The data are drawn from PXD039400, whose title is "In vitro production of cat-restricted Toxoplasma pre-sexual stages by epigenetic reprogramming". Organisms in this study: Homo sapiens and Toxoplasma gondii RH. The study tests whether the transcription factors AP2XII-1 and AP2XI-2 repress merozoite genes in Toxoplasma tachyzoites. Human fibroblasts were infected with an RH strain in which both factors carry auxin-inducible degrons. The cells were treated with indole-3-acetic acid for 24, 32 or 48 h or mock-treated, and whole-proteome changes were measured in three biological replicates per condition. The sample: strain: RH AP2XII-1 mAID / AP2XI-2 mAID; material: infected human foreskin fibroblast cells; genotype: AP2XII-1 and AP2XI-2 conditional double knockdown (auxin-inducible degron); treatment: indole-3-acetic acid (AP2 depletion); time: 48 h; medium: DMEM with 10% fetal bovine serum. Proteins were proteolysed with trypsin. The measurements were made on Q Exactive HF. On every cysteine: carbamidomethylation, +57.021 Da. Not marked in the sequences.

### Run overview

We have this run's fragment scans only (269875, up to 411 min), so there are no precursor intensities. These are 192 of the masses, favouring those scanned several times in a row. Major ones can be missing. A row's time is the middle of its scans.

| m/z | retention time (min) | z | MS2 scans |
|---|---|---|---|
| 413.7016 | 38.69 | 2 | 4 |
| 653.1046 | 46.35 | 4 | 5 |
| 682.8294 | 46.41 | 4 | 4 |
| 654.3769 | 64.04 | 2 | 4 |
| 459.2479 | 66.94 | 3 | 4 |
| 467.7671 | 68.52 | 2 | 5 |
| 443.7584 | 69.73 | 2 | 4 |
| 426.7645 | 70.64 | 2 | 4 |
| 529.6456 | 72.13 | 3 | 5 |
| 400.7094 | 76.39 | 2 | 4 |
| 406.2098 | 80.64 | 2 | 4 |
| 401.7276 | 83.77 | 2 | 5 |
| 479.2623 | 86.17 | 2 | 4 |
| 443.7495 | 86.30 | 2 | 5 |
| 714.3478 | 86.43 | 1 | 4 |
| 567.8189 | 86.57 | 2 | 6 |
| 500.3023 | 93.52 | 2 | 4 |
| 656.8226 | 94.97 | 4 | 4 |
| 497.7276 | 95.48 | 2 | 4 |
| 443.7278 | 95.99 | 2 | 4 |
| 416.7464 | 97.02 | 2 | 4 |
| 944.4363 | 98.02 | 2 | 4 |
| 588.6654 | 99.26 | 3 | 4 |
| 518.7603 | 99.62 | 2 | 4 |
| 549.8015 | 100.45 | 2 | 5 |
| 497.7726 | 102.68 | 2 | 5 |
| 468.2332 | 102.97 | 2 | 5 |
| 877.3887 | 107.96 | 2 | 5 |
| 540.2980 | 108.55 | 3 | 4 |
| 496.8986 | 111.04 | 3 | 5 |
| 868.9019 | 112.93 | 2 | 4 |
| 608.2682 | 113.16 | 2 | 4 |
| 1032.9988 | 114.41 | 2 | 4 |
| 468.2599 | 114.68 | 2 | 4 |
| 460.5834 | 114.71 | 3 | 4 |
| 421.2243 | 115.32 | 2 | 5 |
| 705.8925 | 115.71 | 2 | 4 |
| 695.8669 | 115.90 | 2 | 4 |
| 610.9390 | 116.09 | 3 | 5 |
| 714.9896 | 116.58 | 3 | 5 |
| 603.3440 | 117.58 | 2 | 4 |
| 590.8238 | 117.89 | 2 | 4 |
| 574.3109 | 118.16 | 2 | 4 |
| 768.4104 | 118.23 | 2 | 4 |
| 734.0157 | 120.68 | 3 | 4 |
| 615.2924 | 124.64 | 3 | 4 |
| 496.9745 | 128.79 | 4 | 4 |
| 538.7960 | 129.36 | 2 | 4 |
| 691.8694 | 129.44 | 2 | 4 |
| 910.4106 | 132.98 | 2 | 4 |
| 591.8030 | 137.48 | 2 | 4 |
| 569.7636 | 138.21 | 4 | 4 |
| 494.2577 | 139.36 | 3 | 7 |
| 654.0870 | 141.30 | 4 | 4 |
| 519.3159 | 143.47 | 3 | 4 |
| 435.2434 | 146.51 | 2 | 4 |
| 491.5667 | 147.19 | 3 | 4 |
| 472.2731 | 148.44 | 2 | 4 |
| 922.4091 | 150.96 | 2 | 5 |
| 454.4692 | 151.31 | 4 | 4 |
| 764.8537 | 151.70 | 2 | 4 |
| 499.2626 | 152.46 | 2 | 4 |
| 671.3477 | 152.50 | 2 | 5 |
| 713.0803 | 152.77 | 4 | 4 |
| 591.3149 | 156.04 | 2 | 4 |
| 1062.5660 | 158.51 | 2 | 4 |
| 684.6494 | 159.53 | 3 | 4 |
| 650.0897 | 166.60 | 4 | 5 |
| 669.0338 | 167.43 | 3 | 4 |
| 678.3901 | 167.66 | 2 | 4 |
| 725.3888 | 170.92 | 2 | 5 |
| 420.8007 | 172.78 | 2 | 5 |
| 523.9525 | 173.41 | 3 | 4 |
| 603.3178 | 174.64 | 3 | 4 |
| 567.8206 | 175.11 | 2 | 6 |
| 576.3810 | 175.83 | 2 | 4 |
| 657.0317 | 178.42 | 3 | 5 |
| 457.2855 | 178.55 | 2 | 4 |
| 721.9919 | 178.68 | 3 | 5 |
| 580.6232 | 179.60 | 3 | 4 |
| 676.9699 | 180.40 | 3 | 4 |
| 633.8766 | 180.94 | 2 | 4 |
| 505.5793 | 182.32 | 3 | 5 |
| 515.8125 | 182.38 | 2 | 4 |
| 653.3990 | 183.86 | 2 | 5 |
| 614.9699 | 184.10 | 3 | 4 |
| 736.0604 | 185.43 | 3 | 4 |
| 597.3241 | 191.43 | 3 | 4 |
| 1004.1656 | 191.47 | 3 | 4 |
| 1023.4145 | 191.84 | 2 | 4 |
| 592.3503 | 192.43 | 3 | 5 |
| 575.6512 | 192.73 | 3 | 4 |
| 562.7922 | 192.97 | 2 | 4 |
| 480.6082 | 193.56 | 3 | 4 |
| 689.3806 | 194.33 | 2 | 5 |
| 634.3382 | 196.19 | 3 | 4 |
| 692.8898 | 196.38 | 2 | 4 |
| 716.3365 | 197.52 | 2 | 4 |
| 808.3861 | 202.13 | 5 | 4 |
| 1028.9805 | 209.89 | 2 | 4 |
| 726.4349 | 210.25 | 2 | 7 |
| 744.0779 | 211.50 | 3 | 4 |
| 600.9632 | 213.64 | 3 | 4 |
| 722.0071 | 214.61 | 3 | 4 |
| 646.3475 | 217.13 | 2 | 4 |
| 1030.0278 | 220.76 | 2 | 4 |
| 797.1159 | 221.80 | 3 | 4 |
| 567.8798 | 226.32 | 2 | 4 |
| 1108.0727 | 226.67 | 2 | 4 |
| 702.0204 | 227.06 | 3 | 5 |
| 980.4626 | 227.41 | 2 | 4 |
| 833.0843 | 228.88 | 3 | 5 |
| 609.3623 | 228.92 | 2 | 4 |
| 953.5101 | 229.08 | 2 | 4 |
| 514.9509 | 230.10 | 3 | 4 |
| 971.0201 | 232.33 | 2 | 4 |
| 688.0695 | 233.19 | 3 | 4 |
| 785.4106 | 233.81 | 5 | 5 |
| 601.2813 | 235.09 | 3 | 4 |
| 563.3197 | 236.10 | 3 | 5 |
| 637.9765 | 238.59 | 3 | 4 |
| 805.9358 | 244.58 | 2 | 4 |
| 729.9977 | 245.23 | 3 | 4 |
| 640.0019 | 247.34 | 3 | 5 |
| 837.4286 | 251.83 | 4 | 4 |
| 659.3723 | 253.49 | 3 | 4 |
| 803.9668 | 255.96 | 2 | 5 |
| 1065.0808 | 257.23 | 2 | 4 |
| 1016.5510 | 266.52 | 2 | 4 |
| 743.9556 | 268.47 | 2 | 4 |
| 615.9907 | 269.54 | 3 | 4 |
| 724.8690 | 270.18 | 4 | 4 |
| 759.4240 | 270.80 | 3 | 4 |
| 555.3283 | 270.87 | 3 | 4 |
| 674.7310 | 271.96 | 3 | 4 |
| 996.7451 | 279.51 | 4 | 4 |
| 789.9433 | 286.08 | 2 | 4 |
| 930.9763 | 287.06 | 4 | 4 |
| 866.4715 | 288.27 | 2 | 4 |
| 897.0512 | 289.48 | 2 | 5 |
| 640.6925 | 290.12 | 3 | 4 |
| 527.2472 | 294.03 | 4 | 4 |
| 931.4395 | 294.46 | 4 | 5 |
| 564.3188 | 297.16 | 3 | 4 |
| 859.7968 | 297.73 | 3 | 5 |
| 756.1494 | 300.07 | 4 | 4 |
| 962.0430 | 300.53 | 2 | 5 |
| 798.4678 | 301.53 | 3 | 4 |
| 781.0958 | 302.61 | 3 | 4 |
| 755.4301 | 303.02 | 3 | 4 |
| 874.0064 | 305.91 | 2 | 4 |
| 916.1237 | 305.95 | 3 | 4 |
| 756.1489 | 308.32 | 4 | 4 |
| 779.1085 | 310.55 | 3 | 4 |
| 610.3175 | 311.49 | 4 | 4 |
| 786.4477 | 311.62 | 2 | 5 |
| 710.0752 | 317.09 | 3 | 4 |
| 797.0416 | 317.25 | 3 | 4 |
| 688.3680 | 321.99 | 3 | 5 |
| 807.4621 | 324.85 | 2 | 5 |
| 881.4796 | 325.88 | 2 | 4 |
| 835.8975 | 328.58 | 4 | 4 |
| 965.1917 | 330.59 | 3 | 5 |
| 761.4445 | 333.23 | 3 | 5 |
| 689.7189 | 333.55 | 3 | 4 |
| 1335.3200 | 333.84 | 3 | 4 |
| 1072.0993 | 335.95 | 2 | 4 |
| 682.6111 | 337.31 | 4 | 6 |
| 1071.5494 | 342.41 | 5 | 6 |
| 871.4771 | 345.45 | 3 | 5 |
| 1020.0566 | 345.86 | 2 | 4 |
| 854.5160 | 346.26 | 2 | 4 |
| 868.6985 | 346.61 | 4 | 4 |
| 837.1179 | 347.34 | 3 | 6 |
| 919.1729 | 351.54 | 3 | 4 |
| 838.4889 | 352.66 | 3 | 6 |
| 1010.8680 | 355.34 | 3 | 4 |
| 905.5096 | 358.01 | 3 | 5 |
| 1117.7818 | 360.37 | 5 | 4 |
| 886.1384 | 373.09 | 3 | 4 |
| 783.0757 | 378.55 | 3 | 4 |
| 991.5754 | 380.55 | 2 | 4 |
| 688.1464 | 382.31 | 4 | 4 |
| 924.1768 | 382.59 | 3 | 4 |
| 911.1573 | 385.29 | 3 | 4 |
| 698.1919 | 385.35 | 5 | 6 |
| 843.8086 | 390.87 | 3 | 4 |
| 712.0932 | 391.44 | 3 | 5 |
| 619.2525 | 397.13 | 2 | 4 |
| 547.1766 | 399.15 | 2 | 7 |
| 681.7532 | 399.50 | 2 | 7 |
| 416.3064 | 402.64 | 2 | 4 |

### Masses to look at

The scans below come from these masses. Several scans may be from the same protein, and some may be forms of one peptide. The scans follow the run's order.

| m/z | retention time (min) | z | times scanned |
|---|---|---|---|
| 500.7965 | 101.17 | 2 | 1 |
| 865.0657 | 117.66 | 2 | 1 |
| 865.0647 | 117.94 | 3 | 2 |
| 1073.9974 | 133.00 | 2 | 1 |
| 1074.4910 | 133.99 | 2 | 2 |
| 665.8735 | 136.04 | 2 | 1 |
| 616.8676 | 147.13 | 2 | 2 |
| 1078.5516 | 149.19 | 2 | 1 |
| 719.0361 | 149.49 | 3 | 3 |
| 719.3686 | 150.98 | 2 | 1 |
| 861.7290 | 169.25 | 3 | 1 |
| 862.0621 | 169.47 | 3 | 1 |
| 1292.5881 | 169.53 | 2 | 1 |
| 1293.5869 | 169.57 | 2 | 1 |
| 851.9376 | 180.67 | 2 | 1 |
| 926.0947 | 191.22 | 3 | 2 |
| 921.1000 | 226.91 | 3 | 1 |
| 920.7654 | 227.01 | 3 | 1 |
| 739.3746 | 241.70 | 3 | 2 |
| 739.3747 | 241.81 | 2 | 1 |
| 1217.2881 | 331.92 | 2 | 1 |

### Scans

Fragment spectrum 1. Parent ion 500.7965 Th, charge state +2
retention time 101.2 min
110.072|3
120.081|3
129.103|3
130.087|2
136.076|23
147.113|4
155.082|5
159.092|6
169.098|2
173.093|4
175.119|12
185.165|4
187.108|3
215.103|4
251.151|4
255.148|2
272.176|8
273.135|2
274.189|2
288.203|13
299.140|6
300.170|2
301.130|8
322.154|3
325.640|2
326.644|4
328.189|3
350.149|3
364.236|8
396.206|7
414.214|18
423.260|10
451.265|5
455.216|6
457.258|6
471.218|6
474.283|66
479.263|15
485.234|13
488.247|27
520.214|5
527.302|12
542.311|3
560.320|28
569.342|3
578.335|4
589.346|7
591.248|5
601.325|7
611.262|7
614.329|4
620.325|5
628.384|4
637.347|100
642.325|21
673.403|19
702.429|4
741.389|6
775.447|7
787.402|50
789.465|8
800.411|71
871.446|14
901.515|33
ID: VDIIHYLK (confident)
Labelled peaks: 110.072 = imm H, 129.103 = y1-H2O, 130.087 = y1-NH3, 136.076 = imm Y, 147.113 = y1, 187.108 = a2, 215.103 = b2, 328.189 = b3, 423.260 = y3, 451.265 = y7++, 542.311 = y4-H2O, 560.320 = y4, 578.335 = b5, 673.403 = y5, 741.389 = b6, 901.515 = y7
Likely also present: EAYYWLR [z=2] - 175.119 = y1, 288.203 = y2, 474.283 = y3, 637.347 = y4, 800.411 = y5, 871.446 = y6

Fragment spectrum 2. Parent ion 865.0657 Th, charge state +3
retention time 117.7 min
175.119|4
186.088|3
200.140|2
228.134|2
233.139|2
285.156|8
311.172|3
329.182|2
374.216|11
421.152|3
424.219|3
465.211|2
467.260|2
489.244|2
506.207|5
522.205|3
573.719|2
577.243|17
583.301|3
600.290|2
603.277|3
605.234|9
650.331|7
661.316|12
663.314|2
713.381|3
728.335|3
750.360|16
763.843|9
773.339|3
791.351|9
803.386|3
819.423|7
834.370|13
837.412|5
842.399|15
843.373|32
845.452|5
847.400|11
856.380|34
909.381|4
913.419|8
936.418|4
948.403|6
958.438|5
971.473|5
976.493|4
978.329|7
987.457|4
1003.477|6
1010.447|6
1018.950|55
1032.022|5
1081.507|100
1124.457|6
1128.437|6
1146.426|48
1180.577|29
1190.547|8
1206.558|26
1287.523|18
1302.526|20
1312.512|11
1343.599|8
ID: NLTLDPPDVQNVYDDEDGKCASK (probable)
Labelled peaks: 200.140 = a2, 228.134 = b2, 311.172 = b3-H2O, 329.182 = b3, 465.211 = y4, 650.331 = y6, 1010.447 = y18-NH3++, 1018.950 = y18++, 1124.457 = y10, 1287.523 = y11

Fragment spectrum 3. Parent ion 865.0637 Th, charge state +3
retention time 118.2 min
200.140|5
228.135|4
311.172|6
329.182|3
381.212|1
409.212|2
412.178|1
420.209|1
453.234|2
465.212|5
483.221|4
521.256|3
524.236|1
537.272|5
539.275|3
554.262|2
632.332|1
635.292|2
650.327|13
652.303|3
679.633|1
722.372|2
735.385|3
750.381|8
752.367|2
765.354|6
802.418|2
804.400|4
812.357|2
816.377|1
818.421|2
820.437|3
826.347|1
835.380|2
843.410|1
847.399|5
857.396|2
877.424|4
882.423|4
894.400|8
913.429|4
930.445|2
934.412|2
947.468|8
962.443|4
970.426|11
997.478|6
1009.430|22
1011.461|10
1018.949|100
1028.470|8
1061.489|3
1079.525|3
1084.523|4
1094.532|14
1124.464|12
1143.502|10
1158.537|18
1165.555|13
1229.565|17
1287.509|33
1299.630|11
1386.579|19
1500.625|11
Same precursor as scan 2. The peaks in common include scan 2's b2, b3, y4, y6, y10, y11 and y18++.
ID: NLTLDPPDVQNVYDDEDGKCASK (confident)
Labelled peaks: 200.140 = a2, 228.135 = b2, 311.172 = b3-H2O, 329.182 = b3, 465.212 = y4, 539.275 = b5-H2O, 650.327 = y6, 765.354 = y7, 894.400 = y8, 947.468 = b9-H2O, 970.426 = y17++, 1009.430 = y9, 1018.949 = y18++, 1124.464 = y10, 1287.509 = y11, 1386.579 = y12, 1500.625 = y13

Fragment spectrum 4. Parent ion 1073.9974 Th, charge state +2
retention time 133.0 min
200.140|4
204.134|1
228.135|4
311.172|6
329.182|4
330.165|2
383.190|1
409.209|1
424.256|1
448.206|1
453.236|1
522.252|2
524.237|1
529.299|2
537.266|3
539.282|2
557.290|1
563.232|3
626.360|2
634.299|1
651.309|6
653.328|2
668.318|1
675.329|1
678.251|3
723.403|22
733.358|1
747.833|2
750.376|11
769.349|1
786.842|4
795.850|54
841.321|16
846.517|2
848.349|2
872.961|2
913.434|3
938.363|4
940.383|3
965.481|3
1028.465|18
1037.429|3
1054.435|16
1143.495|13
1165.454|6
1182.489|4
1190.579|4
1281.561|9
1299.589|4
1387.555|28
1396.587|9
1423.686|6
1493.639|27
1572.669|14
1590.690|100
Relative to scan 3, the neutral mass is about 446.19 Da lighter. Recurring here: that scan's b2 and b3. Moved by the same mass: that scan's y6 to 204.134 (y2 here), y8 to 448.206 (y4 here), y9 to 563.232 (y5 here), y11 to 841.321 (y7 here), y12 to 940.383 (y8 here).
ID: NLTLDPPDVQNVYDDEDGK (confident)
Labelled peaks: 200.140 = a2, 204.134 = y2, 228.135 = b2, 311.172 = b3-H2O, 329.182 = b3, 330.165 = int TLD, 409.209 = int PPDV, 424.256 = b4-H2O, 448.206 = y4, 529.299 = a5, 537.266 = int PPDVQ, 539.282 = b5-H2O, 557.290 = b5, 563.232 = y5, 651.309 = int PPDVQN, 653.328 = int PDVQNV, 678.251 = y6, 786.842 = y14-H2O++, 795.850 = y14++, 841.321 = y7, 940.383 = y8, 1054.435 = y9, 1165.454 = y10-NH3, 1182.489 = y10, 1190.579 = b11-NH3, 1281.561 = y11, 1396.587 = y12, 1493.639 = y13, 1572.669 = y14-H2O, 1590.690 = y14

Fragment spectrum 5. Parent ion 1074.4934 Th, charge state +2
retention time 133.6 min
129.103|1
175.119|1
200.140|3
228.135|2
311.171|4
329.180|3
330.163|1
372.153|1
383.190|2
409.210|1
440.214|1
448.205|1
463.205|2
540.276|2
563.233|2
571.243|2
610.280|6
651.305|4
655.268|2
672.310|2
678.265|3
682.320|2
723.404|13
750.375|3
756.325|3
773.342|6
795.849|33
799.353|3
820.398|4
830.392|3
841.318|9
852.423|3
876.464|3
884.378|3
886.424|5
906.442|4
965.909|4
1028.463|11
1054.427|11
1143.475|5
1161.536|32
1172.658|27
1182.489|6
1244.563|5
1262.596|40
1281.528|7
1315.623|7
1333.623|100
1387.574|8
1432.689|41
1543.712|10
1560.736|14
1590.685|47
ID: NLTLDPPDVQNVYDDEDGK via the M+1 peak (probable)
Labelled peaks: 129.103 = y1-H2O, 200.140 = a2, 228.135 = b2, 311.171 = b3-H2O, 329.180 = b3, 330.163 = int TLD, 409.210 = int PPDV, 440.214 = int PDVQ, 448.205 = y4, 540.276 = b5-NH3, 563.233 = y5, 651.305 = int PPDVQN, 678.265 = y6, 795.849 = y14++, 841.318 = y7, 1054.427 = y9, 1182.489 = y10, 1590.685 = y14

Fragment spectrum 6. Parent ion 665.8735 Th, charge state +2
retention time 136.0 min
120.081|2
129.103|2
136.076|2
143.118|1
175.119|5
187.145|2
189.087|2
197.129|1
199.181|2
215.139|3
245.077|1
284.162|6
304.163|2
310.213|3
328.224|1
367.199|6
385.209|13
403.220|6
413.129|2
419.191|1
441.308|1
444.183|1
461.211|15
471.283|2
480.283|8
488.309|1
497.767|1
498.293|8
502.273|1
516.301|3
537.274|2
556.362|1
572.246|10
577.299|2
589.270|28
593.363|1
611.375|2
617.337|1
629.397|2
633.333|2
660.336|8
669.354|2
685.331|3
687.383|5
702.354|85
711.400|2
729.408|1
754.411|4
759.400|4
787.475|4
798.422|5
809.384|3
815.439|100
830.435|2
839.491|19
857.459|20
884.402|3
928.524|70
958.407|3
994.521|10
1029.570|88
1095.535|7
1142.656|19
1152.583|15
ID: STLTLILQGNDR (confident)
Labelled peaks: 175.119 = y1, 187.145 = int TL-CO, 189.087 = b2, 197.129 = int TL-H2O, 215.139 = int TL, 284.162 = b3-H2O, 310.213 = int LTL-H2O, 328.224 = int LTL, 385.209 = b4-H2O, 403.220 = b4, 441.308 = int LTLI, 444.183 = y4-NH3, 461.211 = y4, 488.309 = a5, 498.293 = b5-H2O, 516.301 = b5, 572.246 = y5-NH3, 589.270 = y5, 611.375 = b6-H2O, 685.331 = y6-NH3, 702.354 = y6, 815.439 = y7, 928.524 = y8, 1029.570 = y9, 1142.656 = y10

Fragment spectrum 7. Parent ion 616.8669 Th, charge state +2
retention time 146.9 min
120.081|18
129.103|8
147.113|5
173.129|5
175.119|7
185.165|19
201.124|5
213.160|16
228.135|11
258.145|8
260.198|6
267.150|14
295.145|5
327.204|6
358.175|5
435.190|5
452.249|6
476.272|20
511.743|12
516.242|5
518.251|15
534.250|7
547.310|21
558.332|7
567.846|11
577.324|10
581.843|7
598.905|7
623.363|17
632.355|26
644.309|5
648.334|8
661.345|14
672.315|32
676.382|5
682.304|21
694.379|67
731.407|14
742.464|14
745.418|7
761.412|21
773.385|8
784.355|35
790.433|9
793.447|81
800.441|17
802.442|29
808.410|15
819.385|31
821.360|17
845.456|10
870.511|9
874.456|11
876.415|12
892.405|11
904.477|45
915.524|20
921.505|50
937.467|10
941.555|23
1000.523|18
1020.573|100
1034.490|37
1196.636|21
ID: IVVQVFASEIK (confident)
Labelled peaks: 120.081 = imm F, 129.103 = y1-H2O, 147.113 = y1, 185.165 = a2, 213.160 = b2, 260.198 = y2, 327.204 = int VVQ, 435.190 = int FASE, 452.249 = y8-H2O++, 476.272 = y4, 547.310 = y5, 694.379 = y6, 793.447 = y7, 904.477 = y8-NH3, 921.505 = y8, 1020.573 = y9

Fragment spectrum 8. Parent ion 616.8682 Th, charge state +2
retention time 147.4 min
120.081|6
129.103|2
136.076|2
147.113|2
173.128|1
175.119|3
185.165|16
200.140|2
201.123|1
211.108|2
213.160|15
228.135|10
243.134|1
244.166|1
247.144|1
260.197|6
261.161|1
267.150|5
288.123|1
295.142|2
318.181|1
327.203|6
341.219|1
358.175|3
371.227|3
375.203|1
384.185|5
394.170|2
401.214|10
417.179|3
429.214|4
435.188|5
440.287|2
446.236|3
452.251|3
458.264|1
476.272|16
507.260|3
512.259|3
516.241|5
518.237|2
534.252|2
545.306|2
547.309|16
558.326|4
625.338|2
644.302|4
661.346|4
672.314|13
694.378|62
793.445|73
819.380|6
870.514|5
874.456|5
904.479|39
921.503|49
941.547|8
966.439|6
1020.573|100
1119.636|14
Same precursor as scan 7. Shared peaks include that scan's y1, y2, y4, y5, y6, y7, y8 and y9.
ID: IVVQVFASEIK (confident)
Labelled peaks: 120.081 = imm F, 129.103 = y1-H2O, 147.113 = y1, 185.165 = a2, 200.140 = int VQ-CO, 213.160 = b2, 228.135 = int VQ, 243.134 = int EI, 247.144 = int VF, 260.197 = y2, 318.181 = int VFA, 327.203 = int VVQ, 371.227 = y3-H2O, 375.203 = int QVF, 435.188 = int FASE, 440.287 = b4, 452.251 = y8-H2O++, 458.264 = y4-H2O, 476.272 = y4, 547.309 = y5, 694.378 = y6, 793.445 = y7, 904.479 = y8-NH3, 921.503 = y8, 1020.573 = y9, 1119.636 = y10

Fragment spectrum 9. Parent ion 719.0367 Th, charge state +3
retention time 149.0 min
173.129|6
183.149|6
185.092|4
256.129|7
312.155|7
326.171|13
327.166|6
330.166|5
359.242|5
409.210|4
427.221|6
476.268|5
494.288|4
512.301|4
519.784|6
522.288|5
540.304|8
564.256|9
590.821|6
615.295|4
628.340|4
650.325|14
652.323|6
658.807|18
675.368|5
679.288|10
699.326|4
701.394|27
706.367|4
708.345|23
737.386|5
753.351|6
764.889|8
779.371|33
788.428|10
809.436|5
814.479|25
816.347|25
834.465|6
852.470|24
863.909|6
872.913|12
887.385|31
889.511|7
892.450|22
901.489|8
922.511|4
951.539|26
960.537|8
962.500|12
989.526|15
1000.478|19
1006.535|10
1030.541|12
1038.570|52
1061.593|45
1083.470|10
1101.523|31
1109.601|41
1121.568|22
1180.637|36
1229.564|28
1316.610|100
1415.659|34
ID: TVPLDTLVSGATLAHDSENSK (confident)
Labelled peaks: 173.129 = a2, 312.155 = int LDT-H2O, 326.171 = int PLD, 330.166 = int LDT, 427.221 = int PLDT, 540.304 = int PLDTL, 564.256 = y5, 615.295 = y12++, 658.807 = y13++, 679.288 = y6, 699.326 = y14-H2O++, 708.345 = y14++, 764.889 = y15++, 816.347 = y7, 863.909 = y17-H2O++, 872.913 = y17++, 887.385 = y8, 1000.478 = y9, 1101.523 = y10, 1229.564 = y12, 1316.610 = y13, 1415.659 = y14

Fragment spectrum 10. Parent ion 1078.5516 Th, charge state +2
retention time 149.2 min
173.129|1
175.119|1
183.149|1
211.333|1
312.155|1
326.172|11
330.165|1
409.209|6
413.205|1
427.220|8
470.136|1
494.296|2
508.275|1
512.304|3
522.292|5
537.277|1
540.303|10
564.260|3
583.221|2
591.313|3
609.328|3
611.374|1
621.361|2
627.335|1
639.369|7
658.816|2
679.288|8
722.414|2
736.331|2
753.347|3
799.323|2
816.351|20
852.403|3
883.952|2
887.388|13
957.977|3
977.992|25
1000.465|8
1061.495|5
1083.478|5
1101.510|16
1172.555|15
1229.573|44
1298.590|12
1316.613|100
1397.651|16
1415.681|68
ID: TVPLDTLVSGATLAHDSENSK via the M+1 peak (confident)
Labelled peaks: 173.129 = a2, 312.155 = int LDT-H2O, 326.172 = int PLD, 330.165 = int LDT, 427.220 = int PLDT, 508.275 = b5-H2O, 540.303 = int PLDTL, 564.260 = y5, 609.328 = b6-H2O, 627.335 = b6, 639.369 = int PLDTLV, 658.816 = y13++, 679.288 = y6, 722.414 = b7-H2O, 799.323 = y7-NH3, 816.351 = y7, 887.388 = y8, 977.992 = y19++, 1000.465 = y9, 1101.510 = y10, 1172.555 = y11, 1229.573 = y12, 1298.590 = y13-H2O, 1316.613 = y13, 1397.651 = y14-H2O, 1415.681 = y14

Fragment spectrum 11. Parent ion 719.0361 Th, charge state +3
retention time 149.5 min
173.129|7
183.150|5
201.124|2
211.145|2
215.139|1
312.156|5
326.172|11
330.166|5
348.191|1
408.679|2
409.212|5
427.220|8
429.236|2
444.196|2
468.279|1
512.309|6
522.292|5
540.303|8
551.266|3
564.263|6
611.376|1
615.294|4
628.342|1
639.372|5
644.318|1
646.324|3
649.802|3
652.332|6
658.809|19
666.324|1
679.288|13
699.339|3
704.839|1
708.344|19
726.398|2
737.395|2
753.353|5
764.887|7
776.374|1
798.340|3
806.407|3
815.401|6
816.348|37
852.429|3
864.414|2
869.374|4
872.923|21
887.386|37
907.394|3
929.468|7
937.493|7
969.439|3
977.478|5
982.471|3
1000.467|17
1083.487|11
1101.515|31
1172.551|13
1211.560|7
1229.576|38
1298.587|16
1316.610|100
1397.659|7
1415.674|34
Same precursor as scan 9. Shared peaks include scan 9's y12, y12++, y13, y13++, y14, y14++, y15++ and y17++.
ID: TVPLDTLVSGATLAHDSENSK (confident)
Labelled peaks: 173.129 = a2, 183.150 = int PL-CO, 201.124 = b2, 211.145 = int PL, 215.139 = int TL, 312.156 = int LDT-H2O, 326.172 = int PLD, 330.166 = int LDT, 348.191 = y3, 408.679 = y7++, 427.220 = int PLDT, 429.236 = int DTLV, 444.196 = y8++, 540.303 = int PLDTL, 551.266 = y10++, 564.263 = y5, 615.294 = y12++, 639.372 = int PLDTLV, 649.802 = y13-H2O++, 652.332 = y19+++, 658.809 = y13++, 679.288 = y6, 699.339 = y14-H2O++, 708.344 = y14++, 764.887 = y15++, 798.340 = y7-H2O, 806.407 = y16-H2O++, 815.401 = y16++, 816.348 = y7, 864.414 = y17-NH3++, 869.374 = y8-H2O, 872.923 = y17++, 887.386 = y8, 929.468 = y18++, 982.471 = y9-H2O, 1000.467 = y9, 1101.515 = y10, 1172.551 = y11, 1211.560 = y12-H2O, 1229.576 = y12, 1298.587 = y13-H2O, 1316.610 = y13, 1397.659 = y14-H2O, 1415.674 = y14

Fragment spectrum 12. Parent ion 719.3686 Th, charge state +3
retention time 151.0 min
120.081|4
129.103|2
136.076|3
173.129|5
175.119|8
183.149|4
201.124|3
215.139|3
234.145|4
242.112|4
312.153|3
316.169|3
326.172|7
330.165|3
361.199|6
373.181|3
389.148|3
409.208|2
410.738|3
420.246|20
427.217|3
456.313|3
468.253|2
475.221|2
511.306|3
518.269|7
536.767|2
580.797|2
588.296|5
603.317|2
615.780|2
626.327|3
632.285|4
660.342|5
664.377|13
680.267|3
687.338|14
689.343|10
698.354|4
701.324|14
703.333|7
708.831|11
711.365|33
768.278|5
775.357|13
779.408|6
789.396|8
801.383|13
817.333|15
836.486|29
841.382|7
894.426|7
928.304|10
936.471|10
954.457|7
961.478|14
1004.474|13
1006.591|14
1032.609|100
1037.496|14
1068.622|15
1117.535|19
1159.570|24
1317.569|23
Relative to scan 9, the neutral mass is about 1.00 Da heavier. Shifted by that mass, divided by the ion's charge: that scan's y7 to 817.333, y12++ to 615.780, y14++ to 708.831.
ID: TVPLDTLVSGATLAHDSEN[+0.9840]SK (possible)
Labelled peaks: 129.103 = y1-H2O, 173.129 = a2, 201.124 = b2, 234.145 = y2, 615.780 = y12++, 680.267 = y6, 708.831 = y14++, 817.333 = y7, 1317.569 = y13

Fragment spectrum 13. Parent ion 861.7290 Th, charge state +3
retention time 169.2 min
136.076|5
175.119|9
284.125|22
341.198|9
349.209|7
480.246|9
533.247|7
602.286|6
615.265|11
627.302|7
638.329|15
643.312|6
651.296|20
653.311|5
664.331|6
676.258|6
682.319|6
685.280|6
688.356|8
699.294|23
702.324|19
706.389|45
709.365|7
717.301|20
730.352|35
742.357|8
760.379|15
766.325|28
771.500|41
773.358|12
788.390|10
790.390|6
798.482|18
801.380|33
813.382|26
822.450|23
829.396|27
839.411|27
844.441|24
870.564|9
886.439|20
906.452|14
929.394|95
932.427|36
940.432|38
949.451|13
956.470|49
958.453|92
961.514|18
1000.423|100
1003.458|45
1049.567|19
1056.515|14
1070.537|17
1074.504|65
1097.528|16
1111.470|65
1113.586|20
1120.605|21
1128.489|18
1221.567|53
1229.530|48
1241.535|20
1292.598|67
ID: CPATWTLQPADLTQAYDNTDSSK (probable)
Labelled peaks: 136.076 = imm Y, 284.125 = int PAD, 615.265 = y11++, 651.296 = y6, 699.294 = b6-H2O, 717.301 = b6, 766.325 = y7, 813.382 = y15++, 929.394 = y8, 940.432 = b8-H2O, 958.453 = b8, 1000.423 = y9, 1111.470 = y10-NH3, 1128.489 = y10, 1229.530 = y11

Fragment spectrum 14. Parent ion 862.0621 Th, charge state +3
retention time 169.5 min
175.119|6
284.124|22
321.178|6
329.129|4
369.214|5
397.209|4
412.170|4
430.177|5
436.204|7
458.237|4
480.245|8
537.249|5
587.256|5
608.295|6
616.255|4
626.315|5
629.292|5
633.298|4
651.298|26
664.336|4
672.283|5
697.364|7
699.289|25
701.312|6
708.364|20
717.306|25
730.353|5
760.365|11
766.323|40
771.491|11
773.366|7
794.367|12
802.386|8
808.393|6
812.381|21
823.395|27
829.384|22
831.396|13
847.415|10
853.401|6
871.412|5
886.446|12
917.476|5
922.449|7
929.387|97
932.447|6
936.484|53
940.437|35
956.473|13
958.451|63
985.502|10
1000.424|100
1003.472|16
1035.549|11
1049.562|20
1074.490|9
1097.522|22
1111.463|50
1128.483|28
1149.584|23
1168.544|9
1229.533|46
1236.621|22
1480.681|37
ID: CPATWTLQPADLTQAYDNTDSSK via the M+1 peak (confident)
Labelled peaks: 284.124 = int PAD, 321.178 = y3, 329.129 = b3, 397.209 = int PADL, 412.170 = b4-H2O, 430.177 = b4, 436.204 = y4, 537.249 = y5, 616.255 = b5, 626.315 = int PADLTQ, 651.298 = y6, 699.289 = b6-H2O, 717.306 = b6, 766.323 = y7, 812.381 = b7-H2O, 929.387 = y8, 940.437 = b8-H2O, 958.451 = b8, 1000.424 = y9, 1111.463 = y10-NH3, 1128.483 = y10, 1229.533 = y11

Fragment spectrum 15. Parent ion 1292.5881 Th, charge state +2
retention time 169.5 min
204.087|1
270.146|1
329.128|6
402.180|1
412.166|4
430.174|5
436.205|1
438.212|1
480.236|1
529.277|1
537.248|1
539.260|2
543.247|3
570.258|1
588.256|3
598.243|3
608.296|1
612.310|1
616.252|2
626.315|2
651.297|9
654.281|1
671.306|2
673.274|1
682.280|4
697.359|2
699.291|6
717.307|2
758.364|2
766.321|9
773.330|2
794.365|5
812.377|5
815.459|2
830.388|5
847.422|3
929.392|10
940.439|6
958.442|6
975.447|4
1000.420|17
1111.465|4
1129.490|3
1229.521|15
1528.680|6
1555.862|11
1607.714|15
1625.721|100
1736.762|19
ID: CPATWTLQPADLTQAYDNTDSSK via the M+1 peak (confident)
Labelled peaks: 270.146 = int PAT, 329.128 = b3, 402.180 = a4, 412.166 = b4-H2O, 430.174 = b4, 436.205 = y4, 529.277 = int WTLQ, 537.248 = y5, 588.256 = a5, 598.243 = b5-H2O, 616.252 = b5, 626.315 = int PADLTQ, 651.297 = y6, 699.291 = b6-H2O, 717.307 = b6, 766.321 = y7, 812.377 = b7-H2O, 830.388 = b7, 929.392 = y8, 940.439 = b8-H2O, 958.442 = b8, 975.447 = y18-H2O++, 1000.420 = y9, 1111.465 = y10-NH3, 1229.521 = y11, 1528.680 = y14, 1607.714 = y15-H2O, 1625.721 = y15, 1736.762 = y16-NH3

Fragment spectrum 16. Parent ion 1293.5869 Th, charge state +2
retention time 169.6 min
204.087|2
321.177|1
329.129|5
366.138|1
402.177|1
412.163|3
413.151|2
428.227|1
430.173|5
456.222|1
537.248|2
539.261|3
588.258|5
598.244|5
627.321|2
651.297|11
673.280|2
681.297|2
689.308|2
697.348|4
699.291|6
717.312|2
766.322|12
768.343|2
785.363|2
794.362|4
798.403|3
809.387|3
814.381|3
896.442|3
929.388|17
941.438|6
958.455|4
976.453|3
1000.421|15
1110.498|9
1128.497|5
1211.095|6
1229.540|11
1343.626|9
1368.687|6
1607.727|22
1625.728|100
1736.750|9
ID: CPATWTLQPADLTQAYDNTDSSK via the M+3 peak (probable) or CPATWTLQ[+0.9840]PADLTQAYDNTDSSK via the M+2 peak (unlikely)
Deamidation and a 13C precursor both add about 1 Da.
Labelled peaks (best match): 321.177 = y3, 329.129 = b3, 412.163 = b4-H2O, 430.173 = b4, 537.248 = y5, 598.244 = b5-H2O, 651.297 = y6, 689.308 = a6, 699.291 = b6-H2O, 717.312 = b6, 766.322 = y7, 929.388 = y8, 958.455 = b8, 1000.421 = y9, 1128.497 = y10, 1229.540 = y11, 1607.727 = y15-H2O, 1625.728 = y15, 1736.750 = y16-NH3

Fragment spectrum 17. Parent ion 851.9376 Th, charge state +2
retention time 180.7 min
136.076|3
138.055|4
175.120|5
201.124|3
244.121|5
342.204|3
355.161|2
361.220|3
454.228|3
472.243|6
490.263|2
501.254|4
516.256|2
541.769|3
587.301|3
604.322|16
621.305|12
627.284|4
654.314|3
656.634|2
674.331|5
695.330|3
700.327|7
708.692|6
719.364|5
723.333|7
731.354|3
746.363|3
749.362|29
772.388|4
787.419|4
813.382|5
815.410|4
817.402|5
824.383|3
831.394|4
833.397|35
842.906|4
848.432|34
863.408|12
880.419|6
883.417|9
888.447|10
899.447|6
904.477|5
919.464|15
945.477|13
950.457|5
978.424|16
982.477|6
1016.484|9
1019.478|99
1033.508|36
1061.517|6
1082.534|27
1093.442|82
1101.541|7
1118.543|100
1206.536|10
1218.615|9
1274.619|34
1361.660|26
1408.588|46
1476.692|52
ID: ILDSGVVWNDANLMR (confident)
Labelled peaks: 175.120 = y1, 342.204 = b3, 516.256 = y4-NH3, 587.301 = y5-NH3, 604.322 = y5, 719.364 = y6, 833.397 = y7, 1019.478 = y8, 1082.534 = b10-NH3, 1118.543 = y9, 1274.619 = y11, 1361.660 = y12, 1476.692 = y13

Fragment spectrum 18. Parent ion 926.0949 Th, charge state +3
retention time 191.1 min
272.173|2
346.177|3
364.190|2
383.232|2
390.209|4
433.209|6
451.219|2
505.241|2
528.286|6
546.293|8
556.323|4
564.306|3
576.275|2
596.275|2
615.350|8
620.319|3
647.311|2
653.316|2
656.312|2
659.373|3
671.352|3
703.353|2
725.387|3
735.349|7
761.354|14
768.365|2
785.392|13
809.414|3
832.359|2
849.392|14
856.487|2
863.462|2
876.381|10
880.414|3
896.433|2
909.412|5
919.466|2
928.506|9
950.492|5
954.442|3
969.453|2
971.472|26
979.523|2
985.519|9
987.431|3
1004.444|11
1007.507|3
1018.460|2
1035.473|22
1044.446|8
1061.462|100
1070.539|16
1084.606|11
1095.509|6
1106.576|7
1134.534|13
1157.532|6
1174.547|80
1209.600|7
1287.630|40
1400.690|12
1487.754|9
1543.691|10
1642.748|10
ID: DSSCSPISSHILDSGVVWNDANLM[+15.9949]R (probable)
Labelled peaks: 556.323 = y5-CH4SO, 620.319 = y5, 671.352 = y6-CH4SO, 735.349 = y6, 785.392 = y7-CH4SO, 832.359 = y7-NH3, 849.392 = y7, 919.466 = y16-H2O++, 971.472 = y8-CH4SO, 1018.460 = y8-NH3, 1035.473 = y8, 1070.539 = y9-CH4SO, 1134.534 = y9, 1287.630 = y23++, 1543.691 = b15, 1642.748 = b16
Likely also present: SIYSLILGQDNAADQSR [z=2] - 364.190 = b3, 390.209 = y3, 451.219 = b4, 505.241 = y4, 564.306 = b5, 576.275 = y5, 647.311 = y6, 761.354 = y7, 876.381 = y8, 1004.444 = y9, 1061.462 = y10, 1174.547 = y11, 1487.754 = y14

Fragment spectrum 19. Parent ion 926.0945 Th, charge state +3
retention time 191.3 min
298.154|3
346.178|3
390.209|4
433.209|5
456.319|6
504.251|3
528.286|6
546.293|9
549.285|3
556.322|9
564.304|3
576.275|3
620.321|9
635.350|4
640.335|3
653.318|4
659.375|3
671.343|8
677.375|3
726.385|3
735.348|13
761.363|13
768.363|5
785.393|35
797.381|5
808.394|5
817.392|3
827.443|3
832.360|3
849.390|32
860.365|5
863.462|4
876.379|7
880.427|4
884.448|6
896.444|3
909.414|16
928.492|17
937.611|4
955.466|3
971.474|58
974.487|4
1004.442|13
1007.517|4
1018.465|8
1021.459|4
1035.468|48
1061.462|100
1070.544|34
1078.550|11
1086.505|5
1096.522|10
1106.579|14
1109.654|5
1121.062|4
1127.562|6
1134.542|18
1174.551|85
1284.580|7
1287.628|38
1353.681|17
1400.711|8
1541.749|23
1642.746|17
Same precursor as scan 18 and at about the same time. Shared peaks include that scan's b16, y5, y6, y7, y8, y9 and y23++.
ID: DSSCSPISSHILDSGVVWNDANLM[+15.9949]R (probable)
Labelled peaks: 549.285 = y4, 556.322 = y5-CH4SO, 620.321 = y5, 635.350 = int PISSHI, 735.348 = y6, 785.393 = y7-CH4SO, 832.360 = y7-NH3, 849.390 = y7, 971.474 = y8-CH4SO, 1021.459 = b19++, 1035.468 = y8, 1070.544 = y9-CH4SO, 1134.542 = y9, 1284.580 = b12, 1287.628 = y23++, 1642.746 = b16
Likely also present: SIYSLILGQDNAADQSR [z=2] - 390.209 = y3, 564.304 = b5, 576.275 = y5, 876.379 = y8, 1004.442 = y9, 1061.462 = y10, 1174.551 = y11, 1400.711 = y13

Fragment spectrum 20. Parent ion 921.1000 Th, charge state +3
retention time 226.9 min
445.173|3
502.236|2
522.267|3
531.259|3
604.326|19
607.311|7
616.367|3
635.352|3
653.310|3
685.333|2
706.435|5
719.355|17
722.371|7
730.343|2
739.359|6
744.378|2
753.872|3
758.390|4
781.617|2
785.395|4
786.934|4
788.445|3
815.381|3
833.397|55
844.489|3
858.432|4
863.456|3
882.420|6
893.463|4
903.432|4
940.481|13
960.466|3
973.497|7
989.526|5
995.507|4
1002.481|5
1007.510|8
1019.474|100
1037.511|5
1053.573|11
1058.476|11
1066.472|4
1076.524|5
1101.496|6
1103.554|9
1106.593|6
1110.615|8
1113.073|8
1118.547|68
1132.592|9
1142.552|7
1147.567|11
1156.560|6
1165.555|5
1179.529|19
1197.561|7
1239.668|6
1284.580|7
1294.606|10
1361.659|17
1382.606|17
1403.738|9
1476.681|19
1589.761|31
ID: DSSCSPISSHILDSGVVWNDANLMR via the M+1 peak (probable)
Labelled peaks: 522.267 = int PISSH, 604.326 = y5, 635.352 = int PISSHI, 719.355 = y6, 730.343 = y13-NH3++, 815.381 = y7-H2O, 833.397 = y7, 882.420 = y24+++, 1007.510 = y18++, 1019.474 = y8, 1101.496 = y9-NH3, 1103.554 = y20-H2O++, 1118.547 = y9, 1147.567 = y21-NH3++, 1284.580 = b12, 1361.659 = y12, 1476.681 = y13, 1589.761 = y14

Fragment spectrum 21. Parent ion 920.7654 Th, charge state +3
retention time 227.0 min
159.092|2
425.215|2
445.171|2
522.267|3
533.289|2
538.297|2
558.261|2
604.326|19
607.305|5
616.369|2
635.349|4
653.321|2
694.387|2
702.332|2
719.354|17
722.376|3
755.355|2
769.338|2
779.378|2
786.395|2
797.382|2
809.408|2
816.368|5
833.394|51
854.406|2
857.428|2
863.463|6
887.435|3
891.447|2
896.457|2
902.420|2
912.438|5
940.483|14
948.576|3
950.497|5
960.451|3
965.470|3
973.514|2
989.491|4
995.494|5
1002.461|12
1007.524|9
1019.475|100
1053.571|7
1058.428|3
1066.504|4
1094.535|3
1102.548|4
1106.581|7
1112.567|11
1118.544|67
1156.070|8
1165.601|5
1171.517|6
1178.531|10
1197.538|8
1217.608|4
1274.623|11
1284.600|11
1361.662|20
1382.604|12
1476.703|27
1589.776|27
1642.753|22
Compared with scan 19, the neutral mass is about 15.99 Da lighter. The peaks in common include that scan's b12 and b16. Shifted by that mass: scan 19's y4 to 533.289, y5 to 604.326, y6 to 719.354, y7 to 833.394, y8 to 1019.475.
ID: DSSCSPISSHILDSGVVWNDANLMR (confident)
Labelled peaks: 159.092 = imm W, 425.215 = int ISSH, 522.267 = int PISSH, 533.289 = y4, 604.326 = y5, 635.349 = int PISSHI, 702.332 = y6-NH3, 719.354 = y6, 786.395 = y14-H2O++, 816.368 = y7-NH3, 833.394 = y7, 1002.461 = y8-NH3, 1019.475 = y8, 1058.428 = b10, 1112.567 = y20++, 1118.544 = y9, 1156.070 = y21++, 1171.517 = b11, 1217.608 = y10, 1274.623 = y11, 1284.600 = b12, 1361.662 = y12, 1476.703 = y13, 1589.776 = y14, 1642.753 = b16

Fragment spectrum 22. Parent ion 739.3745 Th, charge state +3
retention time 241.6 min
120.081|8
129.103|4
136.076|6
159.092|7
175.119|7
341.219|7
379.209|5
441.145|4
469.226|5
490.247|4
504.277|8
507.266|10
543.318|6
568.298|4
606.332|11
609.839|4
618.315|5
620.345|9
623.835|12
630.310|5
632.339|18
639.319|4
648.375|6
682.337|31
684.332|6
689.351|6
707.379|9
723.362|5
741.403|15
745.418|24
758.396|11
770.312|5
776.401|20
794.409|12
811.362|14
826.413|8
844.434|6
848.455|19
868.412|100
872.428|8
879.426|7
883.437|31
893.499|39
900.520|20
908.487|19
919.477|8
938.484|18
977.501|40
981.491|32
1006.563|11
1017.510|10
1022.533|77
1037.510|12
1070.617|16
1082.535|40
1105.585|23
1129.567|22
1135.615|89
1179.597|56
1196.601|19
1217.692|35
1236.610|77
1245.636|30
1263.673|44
ID: HLIAGNTSWGPTLWNVYMR (confident)
Labelled peaks: 136.076 = imm Y, 159.092 = imm W, 175.119 = y1, 469.226 = y3, 568.298 = y4, 606.332 = b6, 618.315 = b12++, 682.337 = y5, 707.379 = b7, 776.401 = b8-H2O, 794.409 = b8, 868.412 = y6, 981.491 = y7, 1037.510 = b10, 1082.535 = y8, 1179.597 = y9, 1236.610 = y10

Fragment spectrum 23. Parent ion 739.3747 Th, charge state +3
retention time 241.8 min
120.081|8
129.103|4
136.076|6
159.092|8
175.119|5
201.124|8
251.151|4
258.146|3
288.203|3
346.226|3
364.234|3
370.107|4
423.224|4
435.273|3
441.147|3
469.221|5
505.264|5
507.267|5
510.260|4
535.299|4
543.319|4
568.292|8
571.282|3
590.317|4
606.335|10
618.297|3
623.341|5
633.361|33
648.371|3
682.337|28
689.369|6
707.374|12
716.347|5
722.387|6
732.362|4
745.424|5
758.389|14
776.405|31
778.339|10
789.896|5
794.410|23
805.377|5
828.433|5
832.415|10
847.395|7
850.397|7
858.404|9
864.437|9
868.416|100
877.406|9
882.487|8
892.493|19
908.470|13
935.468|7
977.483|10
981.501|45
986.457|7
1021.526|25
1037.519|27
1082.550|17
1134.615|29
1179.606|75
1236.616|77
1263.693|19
The same precursor as scan 22 and at about the same time. Recurring here: scan 22's y3, y4, y5, y6, y7, y8, y9 and y10.
ID: HLIAGNTSWGPTLWNVYMR (confident)
Labelled peaks: 136.076 = imm Y, 159.092 = imm W, 175.119 = y1, 251.151 = b2, 346.226 = b3-H2O, 364.234 = b3, 435.273 = b4, 469.221 = y3, 510.260 = b10-H2O++, 568.292 = y4, 606.335 = b6, 618.297 = y16+++, 682.337 = y5, 689.369 = b7-H2O, 776.405 = b8-H2O, 794.410 = b8, 868.416 = y6, 981.501 = y7, 1037.519 = b10, 1082.550 = y8, 1179.606 = y9, 1236.616 = y10

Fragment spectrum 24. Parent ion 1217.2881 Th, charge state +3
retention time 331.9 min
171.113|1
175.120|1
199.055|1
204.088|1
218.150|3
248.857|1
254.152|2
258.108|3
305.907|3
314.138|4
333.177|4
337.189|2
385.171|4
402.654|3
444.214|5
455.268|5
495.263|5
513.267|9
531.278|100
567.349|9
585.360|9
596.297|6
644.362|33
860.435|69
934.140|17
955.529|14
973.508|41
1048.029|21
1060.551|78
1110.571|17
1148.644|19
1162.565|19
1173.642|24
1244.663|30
ID: VALTSLVDGSLAAVAAEQEDNGEYALSISELPTDAK via the M+2 peak (likely) or VALTSLVDGSLAAVAAEQEDN[+0.9840]GEYALSISELPTDAK via the M+1 peak (unlikely)
Deamidation and a 13C precursor both add about 1 Da.
Labelled peaks (best match): 171.113 = b2, 218.150 = y2, 258.108 = int EQ, 333.177 = y3, 385.171 = int PTDA, 513.267 = y5-H2O, 531.278 = y5, 567.349 = b6-H2O, 585.360 = b6, 644.362 = y6, 860.435 = y8, 1060.551 = y10, 1173.642 = y11, 1244.663 = y12

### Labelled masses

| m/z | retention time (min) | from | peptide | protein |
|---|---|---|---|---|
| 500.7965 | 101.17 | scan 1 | VDIIHYLK | Cytochrome c, putative (B9PHT2) |
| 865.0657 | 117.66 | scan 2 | NLTLDPPDVQNVYDDEDGKCASK | SAG-related sequence SRS23 (A0A7J6K8P8) |
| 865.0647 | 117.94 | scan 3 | NLTLDPPDVQNVYDDEDGKCASK | SAG-related sequence SRS23 (A0A7J6K8P8) |
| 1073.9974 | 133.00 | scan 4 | NLTLDPPDVQNVYDDEDGK | SAG-related sequence SRS23 (A0A7J6K8P8) |
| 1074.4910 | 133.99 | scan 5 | NLTLDPPDVQNVYDDEDGK via the M+1 peak | SAG-related sequence SRS23 (A0A7J6K8P8) |
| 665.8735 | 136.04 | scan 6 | STLTLILQGNDR | SAG-related sequence SRS23 (A0A7J6K8P8) |
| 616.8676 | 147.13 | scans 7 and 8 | IVVQVFASEIK | SAG-related sequence SRS23 (A0A7J6K8P8) |
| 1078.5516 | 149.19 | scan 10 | TVPLDTLVSGATLAHDSENSK via the M+1 peak | SAG-related sequence SRS23 (A0A7J6K8P8) |
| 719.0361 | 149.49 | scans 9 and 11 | TVPLDTLVSGATLAHDSENSK | SAG-related sequence SRS23 (A0A7J6K8P8) |
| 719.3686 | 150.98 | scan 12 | TVPLDTLVSGATLAHDSEN[+0.9840]SK (uncertain) | SAG-related sequence SRS23 (A0A7J6K8P8), if the peptide is right |
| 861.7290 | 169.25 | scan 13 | CPATWTLQPADLTQAYDNTDSSK | SAG-related sequence SRS23 (A0A7J6K8P8) |
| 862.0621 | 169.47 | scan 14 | CPATWTLQPADLTQAYDNTDSSK via the M+1 peak | SAG-related sequence SRS23 (A0A7J6K8P8) |
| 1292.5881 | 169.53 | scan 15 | CPATWTLQPADLTQAYDNTDSSK via the M+1 peak | SAG-related sequence SRS23 (A0A7J6K8P8) |
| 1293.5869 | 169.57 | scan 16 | CPATWTLQPADLTQAYDNTDSSK via the M+3 peak | SAG-related sequence SRS23 (A0A7J6K8P8) |
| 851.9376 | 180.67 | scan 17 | ILDSGVVWNDANLMR | Cytochrome c, putative (B9PHT2) |
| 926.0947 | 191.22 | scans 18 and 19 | DSSCSPISSHILDSGVVWNDANLM[+15.9949]R | Cytochrome c, putative (B9PHT2) |
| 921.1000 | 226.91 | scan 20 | DSSCSPISSHILDSGVVWNDANLMR via the M+1 peak | Cytochrome c, putative (B9PHT2) |
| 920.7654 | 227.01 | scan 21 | DSSCSPISSHILDSGVVWNDANLMR | Cytochrome c, putative (B9PHT2) |
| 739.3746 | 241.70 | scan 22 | HLIAGNTSWGPTLWNVYMR | Cytochrome c, putative (B9PHT2) |
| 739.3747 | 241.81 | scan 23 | HLIAGNTSWGPTLWNVYMR | Cytochrome c, putative (B9PHT2) |
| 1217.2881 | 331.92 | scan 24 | VALTSLVDGSLAAVAAEQEDNGEYALSISELPTDAK via the M+2 peak (uncertain) | SAG-related sequence SRS23 (A0A7J6K8P8) |

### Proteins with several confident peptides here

- Scans 1, 17, 18, 19, 20, 21, 22 and 23: 4 peptides of Cytochrome c, putative (BN1205_025980, B9PHT2, Toxoplasma gondii). These scans cover residues 58-76, 83-107 and 134-141 of its 163 residues.
- Scans 2, 3, 4, 5, 6, 7, 8, 9, 10, 11, 13, 14, 15, 16 and 24: 7 peptides of SAG-related sequence SRS23 (TGRH88_031740, A0A7J6K8P8, Toxoplasma gondii). These scans cover residues 43-54, 60-103, 143-153 and 181-239 of its 294 residues. Scan 12 may belong here too.